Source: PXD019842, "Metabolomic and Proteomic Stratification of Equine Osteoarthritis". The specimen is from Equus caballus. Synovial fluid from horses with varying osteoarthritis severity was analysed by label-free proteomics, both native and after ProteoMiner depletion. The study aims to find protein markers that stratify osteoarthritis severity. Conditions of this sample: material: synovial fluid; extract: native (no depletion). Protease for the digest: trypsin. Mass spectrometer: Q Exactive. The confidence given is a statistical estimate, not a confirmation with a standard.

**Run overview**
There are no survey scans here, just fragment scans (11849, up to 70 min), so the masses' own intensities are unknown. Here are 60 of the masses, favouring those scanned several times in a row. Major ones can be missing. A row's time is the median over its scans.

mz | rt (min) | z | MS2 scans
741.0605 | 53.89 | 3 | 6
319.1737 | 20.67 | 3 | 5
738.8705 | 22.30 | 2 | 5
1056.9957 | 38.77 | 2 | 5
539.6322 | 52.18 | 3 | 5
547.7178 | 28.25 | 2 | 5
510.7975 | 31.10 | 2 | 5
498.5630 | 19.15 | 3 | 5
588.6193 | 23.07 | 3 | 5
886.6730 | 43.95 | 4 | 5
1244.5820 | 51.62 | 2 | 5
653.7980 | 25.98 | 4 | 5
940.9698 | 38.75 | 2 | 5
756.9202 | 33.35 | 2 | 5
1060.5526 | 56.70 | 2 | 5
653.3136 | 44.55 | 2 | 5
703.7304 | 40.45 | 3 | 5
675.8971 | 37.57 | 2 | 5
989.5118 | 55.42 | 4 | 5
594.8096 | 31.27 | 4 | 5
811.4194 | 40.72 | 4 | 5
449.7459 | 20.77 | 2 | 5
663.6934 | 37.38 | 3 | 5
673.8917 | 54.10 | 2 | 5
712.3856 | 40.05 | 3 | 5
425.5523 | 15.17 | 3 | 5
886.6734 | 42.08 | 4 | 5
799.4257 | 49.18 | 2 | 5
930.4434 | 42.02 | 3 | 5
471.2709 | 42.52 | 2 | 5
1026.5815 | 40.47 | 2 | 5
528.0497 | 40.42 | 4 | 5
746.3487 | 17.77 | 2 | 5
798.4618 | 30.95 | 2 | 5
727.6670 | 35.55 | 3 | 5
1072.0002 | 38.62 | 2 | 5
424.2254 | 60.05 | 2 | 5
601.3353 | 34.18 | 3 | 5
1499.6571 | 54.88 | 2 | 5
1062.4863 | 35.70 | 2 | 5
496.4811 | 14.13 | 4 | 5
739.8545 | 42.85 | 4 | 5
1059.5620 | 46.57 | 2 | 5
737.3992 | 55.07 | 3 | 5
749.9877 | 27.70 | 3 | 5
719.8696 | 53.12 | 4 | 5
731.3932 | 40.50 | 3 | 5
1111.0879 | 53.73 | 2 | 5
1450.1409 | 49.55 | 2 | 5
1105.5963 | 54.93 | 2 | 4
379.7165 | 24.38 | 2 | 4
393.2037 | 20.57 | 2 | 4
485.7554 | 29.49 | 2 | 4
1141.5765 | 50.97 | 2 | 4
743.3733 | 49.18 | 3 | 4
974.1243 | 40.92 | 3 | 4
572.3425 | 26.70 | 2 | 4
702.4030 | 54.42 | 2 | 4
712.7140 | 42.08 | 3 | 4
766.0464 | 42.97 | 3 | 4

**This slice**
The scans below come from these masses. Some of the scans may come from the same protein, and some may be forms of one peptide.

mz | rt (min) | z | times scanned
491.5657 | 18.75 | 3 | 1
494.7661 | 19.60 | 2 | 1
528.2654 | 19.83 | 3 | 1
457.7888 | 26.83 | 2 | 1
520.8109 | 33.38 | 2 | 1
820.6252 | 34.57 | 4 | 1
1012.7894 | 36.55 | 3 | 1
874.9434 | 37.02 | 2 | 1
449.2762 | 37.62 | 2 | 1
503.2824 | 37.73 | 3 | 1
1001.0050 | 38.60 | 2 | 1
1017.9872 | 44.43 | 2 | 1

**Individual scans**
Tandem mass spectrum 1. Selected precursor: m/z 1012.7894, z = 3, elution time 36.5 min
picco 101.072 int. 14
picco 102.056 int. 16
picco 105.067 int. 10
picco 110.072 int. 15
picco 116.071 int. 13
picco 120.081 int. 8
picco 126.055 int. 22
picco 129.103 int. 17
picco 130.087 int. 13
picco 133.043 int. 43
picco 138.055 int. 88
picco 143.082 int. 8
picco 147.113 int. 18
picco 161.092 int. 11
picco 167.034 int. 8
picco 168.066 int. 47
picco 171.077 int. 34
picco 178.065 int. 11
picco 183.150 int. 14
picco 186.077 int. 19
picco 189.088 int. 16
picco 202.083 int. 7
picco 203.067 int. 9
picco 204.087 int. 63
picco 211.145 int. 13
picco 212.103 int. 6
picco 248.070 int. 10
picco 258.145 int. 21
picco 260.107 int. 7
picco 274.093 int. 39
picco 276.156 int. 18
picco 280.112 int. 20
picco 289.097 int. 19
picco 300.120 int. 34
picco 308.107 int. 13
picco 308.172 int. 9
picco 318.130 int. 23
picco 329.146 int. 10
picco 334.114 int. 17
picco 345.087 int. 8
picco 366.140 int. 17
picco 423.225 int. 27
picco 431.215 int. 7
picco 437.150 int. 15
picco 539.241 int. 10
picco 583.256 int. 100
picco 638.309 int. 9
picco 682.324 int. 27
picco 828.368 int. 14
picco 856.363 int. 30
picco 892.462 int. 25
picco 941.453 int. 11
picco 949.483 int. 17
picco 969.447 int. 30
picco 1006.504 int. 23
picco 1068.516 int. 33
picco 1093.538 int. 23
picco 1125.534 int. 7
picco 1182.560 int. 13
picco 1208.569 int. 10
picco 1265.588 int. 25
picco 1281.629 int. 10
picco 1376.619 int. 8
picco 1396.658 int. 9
ID: STELC(cam)AGHLVGGVDSC(cam)QGDSGGPLVC(cam)FEK
Est. probability: 99%
Source protein: Plasminogen (PLG, A0A9L0SQ87)
Interpreted peaks: 101.072 immonium Q, 102.056 immonium E, 110.072 immonium H, 120.081 immonium F, 129.103 y1-H2O, 130.087 y1-NH3, 133.043 immonium C(cam), 147.113 y1, 161.092 a2, 171.077 b2-H2O, 183.150 internal-PL-CO, 189.088 b2, 202.083 internal-SGG, 203.067 internal-DS, 211.145 internal-PL, 212.103 internal-GGP, 248.070 internal-SC(cam), 258.145 y2-H2O, 260.107 internal-VC(cam), 276.156 y2, 280.112 internal-C(cam)F-CO, 289.097 internal-C(cam)Q, 300.120 b3-H2O, 308.107 internal-C(cam)F, 308.172 internal-GHL, 318.130 b3, 329.146 internal-GGVD, 423.225 y3, 431.215 b4, 437.150 internal-C(cam)FE, 583.256 y4, 682.324 y5, 828.368 a8, 856.363 b8, 892.462 y7, 941.453 a9, 949.483 y8, 969.447 b9, 1006.504 y9, 1068.516 b10, 1093.538 y10, 1125.534 b11, 1182.560 b12, 1208.569 y11, 1265.588 y12, 1281.629 b13, 1376.619 y13-NH3, 1396.658 b14

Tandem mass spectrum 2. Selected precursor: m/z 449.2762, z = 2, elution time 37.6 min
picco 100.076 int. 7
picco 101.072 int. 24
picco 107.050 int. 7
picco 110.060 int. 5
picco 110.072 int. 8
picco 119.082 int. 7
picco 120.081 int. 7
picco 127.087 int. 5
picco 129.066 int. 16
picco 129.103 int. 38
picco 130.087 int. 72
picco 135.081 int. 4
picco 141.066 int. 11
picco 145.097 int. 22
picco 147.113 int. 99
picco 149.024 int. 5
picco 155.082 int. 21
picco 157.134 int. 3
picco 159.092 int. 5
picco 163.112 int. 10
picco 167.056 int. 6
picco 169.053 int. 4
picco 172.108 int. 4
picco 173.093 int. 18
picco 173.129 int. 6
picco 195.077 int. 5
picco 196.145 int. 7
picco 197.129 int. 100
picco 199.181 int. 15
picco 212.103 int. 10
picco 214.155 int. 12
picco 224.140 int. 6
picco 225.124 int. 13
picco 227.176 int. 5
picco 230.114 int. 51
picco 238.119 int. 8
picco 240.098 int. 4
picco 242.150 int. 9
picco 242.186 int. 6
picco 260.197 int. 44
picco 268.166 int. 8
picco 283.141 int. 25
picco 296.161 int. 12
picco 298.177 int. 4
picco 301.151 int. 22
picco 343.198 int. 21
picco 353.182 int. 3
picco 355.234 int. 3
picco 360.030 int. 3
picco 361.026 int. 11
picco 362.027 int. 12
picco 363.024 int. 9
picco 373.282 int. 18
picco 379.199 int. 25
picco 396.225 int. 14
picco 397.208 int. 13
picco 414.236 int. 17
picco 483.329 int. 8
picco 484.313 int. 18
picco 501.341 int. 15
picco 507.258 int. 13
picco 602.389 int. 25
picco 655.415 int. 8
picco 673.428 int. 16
ID: (pyro)-QLATQIIK
Est. probability: 99%
Source protein: Inter-alpha-trypsin inhibitor heavy chain H1 (ITIH1, A0A9L0S1S1)
Interpreted peaks: 101.072 immonium Q, 129.103 y1-H2O, 130.087 y1-NH3, 145.097 internal-AT-CO, 147.113 y1, 155.082 internal-AT-H2O, 173.093 internal-AT, 197.129 a2, 199.181 internal-II-CO, 212.103 internal-TQ-H2O, 214.155 internal-QI-CO, 225.124 b2, 227.176 internal-II, 230.114 internal-TQ, 242.150 internal-QI, 242.186 y2-H2O, 260.197 y2, 268.166 a3, 283.141 internal-ATQ-H2O, 296.161 b3, 301.151 internal-ATQ, 343.198 internal-TQI, 355.234 internal-QII, 373.282 y3, 379.199 b4-H2O, 397.208 b4, 414.236 internal-LATQ, 483.329 y4-H2O, 484.313 y4-NH3, 501.341 y4, 507.258 b5-H2O, 602.389 y5, 655.415 y6-H2O, 673.428 y6

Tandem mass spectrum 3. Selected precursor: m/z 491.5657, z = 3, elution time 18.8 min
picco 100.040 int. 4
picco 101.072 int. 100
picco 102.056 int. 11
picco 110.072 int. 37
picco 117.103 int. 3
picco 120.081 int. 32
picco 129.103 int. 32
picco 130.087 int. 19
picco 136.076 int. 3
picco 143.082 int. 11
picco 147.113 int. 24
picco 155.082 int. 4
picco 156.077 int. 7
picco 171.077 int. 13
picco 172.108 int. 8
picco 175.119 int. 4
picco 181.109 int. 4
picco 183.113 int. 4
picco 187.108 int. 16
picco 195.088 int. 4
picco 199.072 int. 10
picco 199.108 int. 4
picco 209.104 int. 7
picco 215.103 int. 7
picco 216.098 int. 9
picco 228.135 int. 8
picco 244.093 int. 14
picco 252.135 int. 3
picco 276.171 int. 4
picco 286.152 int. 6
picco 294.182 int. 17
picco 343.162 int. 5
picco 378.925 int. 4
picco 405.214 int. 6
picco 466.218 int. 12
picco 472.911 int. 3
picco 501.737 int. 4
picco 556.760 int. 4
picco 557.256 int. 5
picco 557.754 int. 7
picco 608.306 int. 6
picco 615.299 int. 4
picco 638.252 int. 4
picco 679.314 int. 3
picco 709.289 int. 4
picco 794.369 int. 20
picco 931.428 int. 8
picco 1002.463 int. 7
ID: (cam)-ADVQAHGEGQEFK
Est. probability: 65%
Other possibilities: AD(cam)VQAHGEGQEFK, probability 5%
Localization is not certain.
Source protein: Inter-alpha-trypsin inhibitor heavy chain H1 (ITIH1, A0A9L0S1S1), if the peptide is right
Interpreted peaks, taking the likeliest candidate: 101.072 a1, 102.056 immonium E, 110.072 immonium H, 120.081 immonium F, 129.103 y1-H2O, 130.087 y1-NH3, 147.113 y1, 181.109 internal-AH-CO, 187.108 internal-DV-CO, 195.088 internal-HG, 209.104 internal-AH, 215.103 internal-DV, 216.098 a2, 228.135 internal-VQ, 244.093 b2, 276.171 y2-H2O, 294.182 y2, 343.162 b3, 405.214 y3-H2O, 466.218 y8^2, 501.737 y9^2, 556.760 y10-H2O^2, 557.256 y10-NH3^2, 557.754 y10-NH3^2+i, 608.306 y5, 615.299 y11^2, 679.314 b6, 794.369 y7, 931.428 y8, 1002.463 y9

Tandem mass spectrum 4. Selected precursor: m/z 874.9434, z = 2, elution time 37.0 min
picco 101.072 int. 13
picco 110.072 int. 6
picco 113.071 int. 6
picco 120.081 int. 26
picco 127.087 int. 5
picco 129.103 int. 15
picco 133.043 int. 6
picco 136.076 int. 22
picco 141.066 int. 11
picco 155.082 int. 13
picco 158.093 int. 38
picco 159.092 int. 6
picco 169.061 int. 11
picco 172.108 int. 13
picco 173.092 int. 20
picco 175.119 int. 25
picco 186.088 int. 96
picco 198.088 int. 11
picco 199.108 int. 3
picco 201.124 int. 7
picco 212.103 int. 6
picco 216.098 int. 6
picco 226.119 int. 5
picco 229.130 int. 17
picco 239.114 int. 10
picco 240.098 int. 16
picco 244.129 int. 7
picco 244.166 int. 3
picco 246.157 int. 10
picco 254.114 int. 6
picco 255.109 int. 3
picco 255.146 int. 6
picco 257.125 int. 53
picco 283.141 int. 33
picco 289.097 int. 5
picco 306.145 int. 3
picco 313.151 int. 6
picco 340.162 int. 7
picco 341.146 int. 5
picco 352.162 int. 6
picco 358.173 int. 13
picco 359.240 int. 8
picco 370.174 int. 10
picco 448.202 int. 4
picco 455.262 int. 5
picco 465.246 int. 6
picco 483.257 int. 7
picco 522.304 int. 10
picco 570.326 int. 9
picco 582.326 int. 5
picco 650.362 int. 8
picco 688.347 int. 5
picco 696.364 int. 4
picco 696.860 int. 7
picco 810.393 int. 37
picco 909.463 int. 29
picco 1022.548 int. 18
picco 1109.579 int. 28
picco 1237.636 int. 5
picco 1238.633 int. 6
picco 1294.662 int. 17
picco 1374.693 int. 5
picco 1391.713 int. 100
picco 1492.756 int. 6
ID: NAATPGQSLVC(cam)QYLAR
Est. probability: 99%
Source protein: Beta-lactoglobulin-1 (LGB1, P02758)
Interpreted peaks: 101.072 immonium Q, 127.087 internal-PG-CO, 133.043 immonium C(cam), 136.076 immonium Y, 155.082 internal-PG, 158.093 a2, 169.061 b2-NH3, 173.092 internal-AT, 175.119 y1, 186.088 b2, 198.088 internal-QS-H2O, 199.108 internal-TP, 201.124 internal-SL, 216.098 internal-QS, 226.119 internal-AAT-H2O, 229.130 a3, 239.114 b3-H2O, 240.098 b3-NH3, 244.129 internal-AAT, 246.157 y2, 257.125 b3, 283.141 internal-PGQ, 289.097 internal-C(cam)Q, 340.162 b4-H2O, 341.146 b4-NH3, 358.173 b4, 359.240 y3, 370.174 internal-PGQS, 483.257 internal-PGQSL, 522.304 y4, 582.326 internal-PGQSLV, 650.362 y5, 696.364 y12^2, 696.860 y12^2+i, 810.393 y6, 909.463 y7, 1022.548 y8, 1109.579 y9, 1237.636 y10, 1238.633 y10+i, 1294.662 y11, 1374.693 y12-NH3, 1391.713 y12, 1492.756 y13

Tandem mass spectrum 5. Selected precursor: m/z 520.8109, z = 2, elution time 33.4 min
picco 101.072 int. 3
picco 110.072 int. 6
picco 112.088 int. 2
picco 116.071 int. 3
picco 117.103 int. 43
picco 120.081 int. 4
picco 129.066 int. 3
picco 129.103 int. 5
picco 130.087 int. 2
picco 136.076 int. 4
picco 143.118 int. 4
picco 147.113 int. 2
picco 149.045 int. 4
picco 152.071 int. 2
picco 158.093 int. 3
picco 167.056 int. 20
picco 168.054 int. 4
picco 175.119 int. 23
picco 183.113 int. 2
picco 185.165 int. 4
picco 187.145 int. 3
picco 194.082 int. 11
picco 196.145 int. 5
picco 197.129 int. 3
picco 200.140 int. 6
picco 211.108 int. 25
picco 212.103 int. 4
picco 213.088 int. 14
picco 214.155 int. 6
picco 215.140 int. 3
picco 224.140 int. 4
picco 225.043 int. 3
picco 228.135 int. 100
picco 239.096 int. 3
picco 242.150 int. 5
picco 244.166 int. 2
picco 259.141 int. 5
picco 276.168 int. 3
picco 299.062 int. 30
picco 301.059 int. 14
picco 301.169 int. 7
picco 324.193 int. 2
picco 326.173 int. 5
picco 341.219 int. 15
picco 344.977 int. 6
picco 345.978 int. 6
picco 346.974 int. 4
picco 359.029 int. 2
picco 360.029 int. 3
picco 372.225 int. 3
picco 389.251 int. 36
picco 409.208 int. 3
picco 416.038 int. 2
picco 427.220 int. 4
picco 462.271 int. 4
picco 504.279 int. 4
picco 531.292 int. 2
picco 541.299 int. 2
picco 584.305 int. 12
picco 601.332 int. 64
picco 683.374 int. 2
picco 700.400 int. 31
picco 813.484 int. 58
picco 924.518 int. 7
ID: VQIVPDLTR
Est. probability: 99%
Source protein: Beta-lactoglobulin-1 (LGB1, P02758)
Interpreted peaks: 101.072 immonium Q, 112.088 immonium R-NH3, 158.093 y1-NH3, 175.119 y1, 187.145 internal-LT-CO, 197.129 internal-VP, 200.140 a2, 211.108 b2-NH3, 213.088 internal-PD, 214.155 internal-QI-CO, 215.140 internal-LT, 228.135 b2, 242.150 internal-QI, 259.141 y2-NH3, 276.168 y2, 301.169 y5^2, 324.193 b3-NH3, 326.173 internal-PDL, 341.219 b3, 372.225 y3-NH3, 389.251 y3, 427.220 internal-PDLT, 462.271 y8-H2O^2, 504.279 y4, 584.305 y5-NH3, 601.332 y5, 683.374 y6-NH3, 700.400 y6, 813.484 y7, 924.518 y8-NH3

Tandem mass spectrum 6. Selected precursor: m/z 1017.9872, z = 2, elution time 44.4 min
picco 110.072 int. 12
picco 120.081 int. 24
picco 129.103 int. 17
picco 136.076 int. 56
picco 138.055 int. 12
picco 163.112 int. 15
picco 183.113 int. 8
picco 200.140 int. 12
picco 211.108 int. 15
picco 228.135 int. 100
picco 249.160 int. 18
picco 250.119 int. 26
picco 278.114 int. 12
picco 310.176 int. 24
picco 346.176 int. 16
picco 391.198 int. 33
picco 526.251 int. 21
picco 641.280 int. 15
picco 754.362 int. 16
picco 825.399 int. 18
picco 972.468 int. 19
ID: INYLDEDTVFALDTDYK
Est. probability: 99%
Source protein: Beta-lactoglobulin-1 (LGB1, P02758)
Interpreted peaks: 120.081 immonium F, 129.103 y1-H2O, 136.076 immonium Y, 200.140 a2, 211.108 b2-NH3, 228.135 b2, 250.119 internal-NY-CO, 278.114 internal-NY, 310.176 y2, 391.198 b3, 526.251 y4, 641.280 y5, 754.362 y6, 825.399 y7, 972.468 y8

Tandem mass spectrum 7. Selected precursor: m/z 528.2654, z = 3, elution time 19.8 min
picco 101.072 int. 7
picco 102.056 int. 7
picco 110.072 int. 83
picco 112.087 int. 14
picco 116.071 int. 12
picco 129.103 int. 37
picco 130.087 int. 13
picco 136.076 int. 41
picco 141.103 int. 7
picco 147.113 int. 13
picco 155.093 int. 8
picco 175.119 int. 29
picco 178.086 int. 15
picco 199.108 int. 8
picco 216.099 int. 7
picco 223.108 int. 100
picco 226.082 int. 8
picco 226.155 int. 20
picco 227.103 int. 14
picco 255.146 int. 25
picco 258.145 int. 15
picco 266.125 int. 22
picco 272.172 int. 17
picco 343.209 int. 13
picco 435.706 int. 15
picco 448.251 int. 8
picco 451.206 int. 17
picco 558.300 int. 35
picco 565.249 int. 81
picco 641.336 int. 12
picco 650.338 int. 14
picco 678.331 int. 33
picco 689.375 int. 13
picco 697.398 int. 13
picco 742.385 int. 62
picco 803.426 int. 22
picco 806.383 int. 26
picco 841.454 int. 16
ID: HQGQNLVTM(ox)NTAPR
Est. probability: 99%
Source protein: Amine oxidase (G6PC1, F7DLT3)
Interpreted peaks: 101.072 immonium Q, 110.072 immonium H, 112.087 immonium R-NH3, 175.119 y1, 216.099 internal-NT, 255.146 y2-NH3, 266.125 b2, 272.172 y2, 343.209 y3, 451.206 b4, 558.300 y5, 565.249 b5, 641.336 y6-CH4SO, 650.338 a6, 678.331 b6, 742.385 y7-CH4SO, 806.383 y7, 841.454 y8-CH4SO

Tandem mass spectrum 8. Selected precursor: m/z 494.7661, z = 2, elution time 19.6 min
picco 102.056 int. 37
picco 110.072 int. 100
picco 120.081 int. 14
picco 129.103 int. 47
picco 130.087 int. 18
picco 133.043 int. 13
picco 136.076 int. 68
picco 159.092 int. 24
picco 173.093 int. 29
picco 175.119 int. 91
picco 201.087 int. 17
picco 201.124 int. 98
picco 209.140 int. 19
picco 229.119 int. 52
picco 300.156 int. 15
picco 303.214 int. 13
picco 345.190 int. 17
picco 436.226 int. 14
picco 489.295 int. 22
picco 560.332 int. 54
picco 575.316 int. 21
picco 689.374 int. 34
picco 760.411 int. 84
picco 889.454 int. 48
ID: VEAEAWKR
Est. probability: 99%
Source protein: Ig-like domain-containing protein (H9GZV1)
Interpreted peaks: 102.056 immonium E, 159.092 immonium W, 173.093 internal-EA-CO, 175.119 y1, 201.087 internal-EA, 201.124 a2, 229.119 b2, 300.156 b3, 303.214 y2, 345.190 y5^2, 436.226 y7-H2O^2, 489.295 y3, 560.332 y4, 689.374 y5, 760.411 y6, 889.454 y7

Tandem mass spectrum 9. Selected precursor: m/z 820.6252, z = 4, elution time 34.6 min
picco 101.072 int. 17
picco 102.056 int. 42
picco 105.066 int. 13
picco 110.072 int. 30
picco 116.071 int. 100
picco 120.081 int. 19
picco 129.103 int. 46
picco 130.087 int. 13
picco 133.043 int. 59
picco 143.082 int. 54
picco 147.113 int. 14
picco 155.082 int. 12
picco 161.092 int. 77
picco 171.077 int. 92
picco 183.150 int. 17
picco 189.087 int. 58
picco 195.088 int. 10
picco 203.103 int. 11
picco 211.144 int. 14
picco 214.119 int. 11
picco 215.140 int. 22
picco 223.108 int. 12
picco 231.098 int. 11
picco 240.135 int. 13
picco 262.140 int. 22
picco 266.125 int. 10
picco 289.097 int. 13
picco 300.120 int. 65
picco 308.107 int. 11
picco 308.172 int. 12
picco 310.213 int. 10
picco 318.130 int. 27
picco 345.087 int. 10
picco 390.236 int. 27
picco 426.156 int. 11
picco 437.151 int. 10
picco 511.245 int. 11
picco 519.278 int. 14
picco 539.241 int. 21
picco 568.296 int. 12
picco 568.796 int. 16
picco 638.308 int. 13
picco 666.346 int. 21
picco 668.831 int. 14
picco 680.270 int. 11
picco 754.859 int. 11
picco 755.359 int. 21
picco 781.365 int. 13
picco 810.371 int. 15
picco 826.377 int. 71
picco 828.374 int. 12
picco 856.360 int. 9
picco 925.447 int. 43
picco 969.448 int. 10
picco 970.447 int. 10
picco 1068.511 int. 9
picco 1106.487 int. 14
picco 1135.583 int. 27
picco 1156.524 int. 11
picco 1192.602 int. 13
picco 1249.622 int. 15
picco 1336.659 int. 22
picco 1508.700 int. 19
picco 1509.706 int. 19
Relative to scan 1, this peptide measures about 243.13 Da heavier. The peaks in common include that scan's b2, b3, b8, b9, b10 and y1. Moved by the same mass: that scan's y2 to 519.278 (y4 here), y3 to 666.346 (y5 here), y4 to 826.377 (y6 here), y5 to 925.447 (y7 here), y7 to 1135.583 (y9 here).
ID: STELC(cam)AGHLVGGVDSC(cam)QGDSGGPLVC(cam)FEKDK
Est. probability: 99%
Source protein: Plasminogen (PLG, A0A9L0SQ87)
Interpreted peaks: 101.072 immonium Q, 102.056 immonium E, 110.072 immonium H, 120.081 immonium F, 129.103 y1-H2O, 130.087 y1-NH3, 133.043 immonium C(cam), 147.113 y1, 155.082 internal-GP, 161.092 a2, 171.077 b2-H2O, 183.150 internal-PL-CO, 189.087 b2, 195.088 internal-GH, 203.103 internal-TE-CO, 211.144 internal-PL, 214.119 internal-VGG, 231.098 internal-TE, 262.140 y2, 266.125 internal-AGH, 289.097 internal-C(cam)Q, 300.120 b3-H2O, 308.107 internal-C(cam)F, 308.172 internal-GHL, 310.213 internal-PLV, 318.130 b3, 390.236 y3, 426.156 internal-C(cam)AGH, 437.151 internal-C(cam)FE, 519.278 y4, 568.296 y9^2, 568.796 y9^2+i, 666.346 y5, 668.831 y12^2, 754.859 y14^2, 810.371 y15-NH3^2, 826.377 y6, 856.360 b8, 925.447 y7, 969.448 b9, 970.447 b9+i, 1068.511 b10, 1106.487 y21^2, 1135.583 y9, 1192.602 y10, 1249.622 y11, 1336.659 y12, 1508.700 y14, 1509.706 y14+i

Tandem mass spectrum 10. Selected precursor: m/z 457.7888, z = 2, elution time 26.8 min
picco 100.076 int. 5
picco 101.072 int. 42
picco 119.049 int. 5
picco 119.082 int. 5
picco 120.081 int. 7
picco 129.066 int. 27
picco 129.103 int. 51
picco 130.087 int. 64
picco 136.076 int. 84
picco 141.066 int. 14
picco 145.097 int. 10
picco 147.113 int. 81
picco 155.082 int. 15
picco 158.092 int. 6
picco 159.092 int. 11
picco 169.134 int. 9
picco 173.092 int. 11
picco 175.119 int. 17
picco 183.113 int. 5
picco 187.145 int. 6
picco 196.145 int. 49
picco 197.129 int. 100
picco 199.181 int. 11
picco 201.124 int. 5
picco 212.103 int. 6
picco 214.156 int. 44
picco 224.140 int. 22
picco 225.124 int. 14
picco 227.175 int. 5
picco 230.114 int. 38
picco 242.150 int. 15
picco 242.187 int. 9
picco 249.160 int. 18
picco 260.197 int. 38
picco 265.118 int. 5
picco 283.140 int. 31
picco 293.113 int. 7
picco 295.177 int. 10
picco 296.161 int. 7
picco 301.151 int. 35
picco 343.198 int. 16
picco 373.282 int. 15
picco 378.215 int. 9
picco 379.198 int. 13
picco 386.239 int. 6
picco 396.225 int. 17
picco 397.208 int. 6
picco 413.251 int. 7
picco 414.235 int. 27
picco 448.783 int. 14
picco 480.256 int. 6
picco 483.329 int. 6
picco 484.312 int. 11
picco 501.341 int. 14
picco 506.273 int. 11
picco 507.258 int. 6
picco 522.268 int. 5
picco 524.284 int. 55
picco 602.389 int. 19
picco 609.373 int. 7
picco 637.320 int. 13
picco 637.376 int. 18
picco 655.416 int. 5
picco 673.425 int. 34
Compared with scan 2, this peptide measures about 17.03 Da heavier. Shared peaks include that scan's y1, y2, y3, y4, y5 and y6. Shifted by that mass: scan 2's b2 to 242.150, b4 to 414.235.
ID: QLATQIIK
Est. probability: 99%
Source protein: Inter-alpha-trypsin inhibitor heavy chain H1 (ITIH1, A0A9L0S1S1)
Interpreted peaks: 101.072 a1, 129.103 y1-H2O, 130.087 y1-NH3, 145.097 internal-AT-CO, 147.113 y1, 155.082 internal-AT-H2O, 173.092 internal-AT, 199.181 internal-II-CO, 212.103 internal-TQ-H2O, 214.156 a2, 224.140 b2-H2O, 225.124 b2-NH3, 227.175 internal-II, 230.114 internal-TQ, 242.150 b2, 242.187 y2-H2O, 260.197 y2, 283.140 internal-ATQ-H2O, 295.177 b3-H2O, 296.161 b3-NH3, 301.151 internal-ATQ, 343.198 internal-TQI, 373.282 y3, 386.239 a4, 396.225 b4-H2O, 397.208 b4-NH3, 414.235 b4, 448.783 p-H2O^2, 483.329 y4-H2O, 484.312 y4-NH3, 501.341 y4, 524.284 b5-H2O, 602.389 y5, 655.416 y6-H2O, 673.425 y6

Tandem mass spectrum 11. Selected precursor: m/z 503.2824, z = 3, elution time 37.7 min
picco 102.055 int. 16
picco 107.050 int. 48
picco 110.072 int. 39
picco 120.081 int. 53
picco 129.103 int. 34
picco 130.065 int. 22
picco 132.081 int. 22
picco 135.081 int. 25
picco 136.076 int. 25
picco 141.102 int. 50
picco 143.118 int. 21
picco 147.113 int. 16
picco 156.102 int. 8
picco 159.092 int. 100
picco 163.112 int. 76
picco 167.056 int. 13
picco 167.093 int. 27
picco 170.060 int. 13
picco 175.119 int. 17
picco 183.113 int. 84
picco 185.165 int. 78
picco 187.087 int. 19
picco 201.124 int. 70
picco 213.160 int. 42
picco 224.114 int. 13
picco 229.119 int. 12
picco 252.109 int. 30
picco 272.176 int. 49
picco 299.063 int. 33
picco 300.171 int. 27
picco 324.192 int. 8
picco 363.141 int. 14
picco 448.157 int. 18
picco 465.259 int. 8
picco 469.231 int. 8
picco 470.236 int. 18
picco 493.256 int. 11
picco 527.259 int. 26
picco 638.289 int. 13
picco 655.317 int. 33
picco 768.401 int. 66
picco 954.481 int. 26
ID: EVLVLWLQGH(cam)EK
Est. probability: 60%
Other possibilities: EVLVLWLQGHE(cam)K, probability 15%
Localization is not certain.
Source protein: Ig-like domain-containing protein (H9GZV1), if the peptide is right
Interpreted peaks, taking the likeliest candidate: 102.055 a1, 110.072 immonium H, 129.103 y1-H2O, 147.113 y1, 159.092 immonium W, 201.124 a2, 229.119 b2, 324.192 b3-H2O, 469.231 y7-NH3^2, 470.236 y3, 493.256 internal-LQGH(cam), 527.259 y4, 638.289 y5-NH3, 655.317 y5, 768.401 y6, 954.481 y7

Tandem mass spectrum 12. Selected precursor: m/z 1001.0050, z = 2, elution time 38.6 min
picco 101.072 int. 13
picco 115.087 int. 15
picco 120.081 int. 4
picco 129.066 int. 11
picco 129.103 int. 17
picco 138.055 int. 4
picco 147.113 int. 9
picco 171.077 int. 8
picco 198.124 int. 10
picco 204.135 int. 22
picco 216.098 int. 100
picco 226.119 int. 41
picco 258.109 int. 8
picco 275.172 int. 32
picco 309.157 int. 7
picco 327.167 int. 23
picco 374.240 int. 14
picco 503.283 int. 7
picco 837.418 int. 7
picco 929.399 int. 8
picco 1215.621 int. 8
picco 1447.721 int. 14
ID: TNIPQTMQDLDLQEVAGK
Est. probability: 90%
Source protein: Beta-lactoglobulin-1 (LGB1, P02758)
Interpreted peaks: 101.072 immonium Q, 129.066 internal-AG, 129.103 y1-H2O, 147.113 y1, 198.124 internal-PQ-CO, 204.135 y2, 216.098 b2, 226.119 internal-PQ, 258.109 internal-QE, 275.172 y3, 309.157 internal-PQT-H2O, 327.167 internal-PQT, 374.240 y4, 503.283 y5, 1215.621 y11, 1447.721 y13

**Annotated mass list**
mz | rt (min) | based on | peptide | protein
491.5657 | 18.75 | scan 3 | (cam)-ADVQAHGEGQEFK (uncertain) | ITIH1, if the peptide is right
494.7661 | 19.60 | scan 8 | VEAEAWKR | Ig-like domain-containing protein (H9GZV1)
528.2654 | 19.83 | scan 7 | HQGQNLVTM(ox)NTAPR | G6PC1
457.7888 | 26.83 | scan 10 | QLATQIIK | ITIH1
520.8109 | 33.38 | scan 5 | VQIVPDLTR | LGB1
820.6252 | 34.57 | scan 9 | STELC(cam)AGHLVGGVDSC(cam)QGDSGGPLVC(cam)FEKDK | PLG
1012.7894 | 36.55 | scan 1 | STELC(cam)AGHLVGGVDSC(cam)QGDSGGPLVC(cam)FEK | PLG
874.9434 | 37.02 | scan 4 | NAATPGQSLVC(cam)QYLAR | LGB1
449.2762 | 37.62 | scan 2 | (pyro)-QLATQIIK | ITIH1
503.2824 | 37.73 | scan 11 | EVLVLWLQGH(cam)EK (uncertain) | Ig-like domain-containing protein (H9GZV1), if the peptide is right
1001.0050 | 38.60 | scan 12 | TNIPQTMQDLDLQEVAGK | LGB1
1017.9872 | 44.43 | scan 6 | INYLDEDTVFALDTDYK | LGB1

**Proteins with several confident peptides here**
- Scans 1 and 9: 2 peptides of Plasminogen (PLG, A0A9L0SQ87). These scans cover residues 809-839 of its 878 residues.
- Scans 4, 5, 6 and 12: 4 peptides of Beta-lactoglobulin-1 (LGB1, P02758). These scans cover residues 19-36, 102-118, 127-142 and 165-173 of its 180 residues.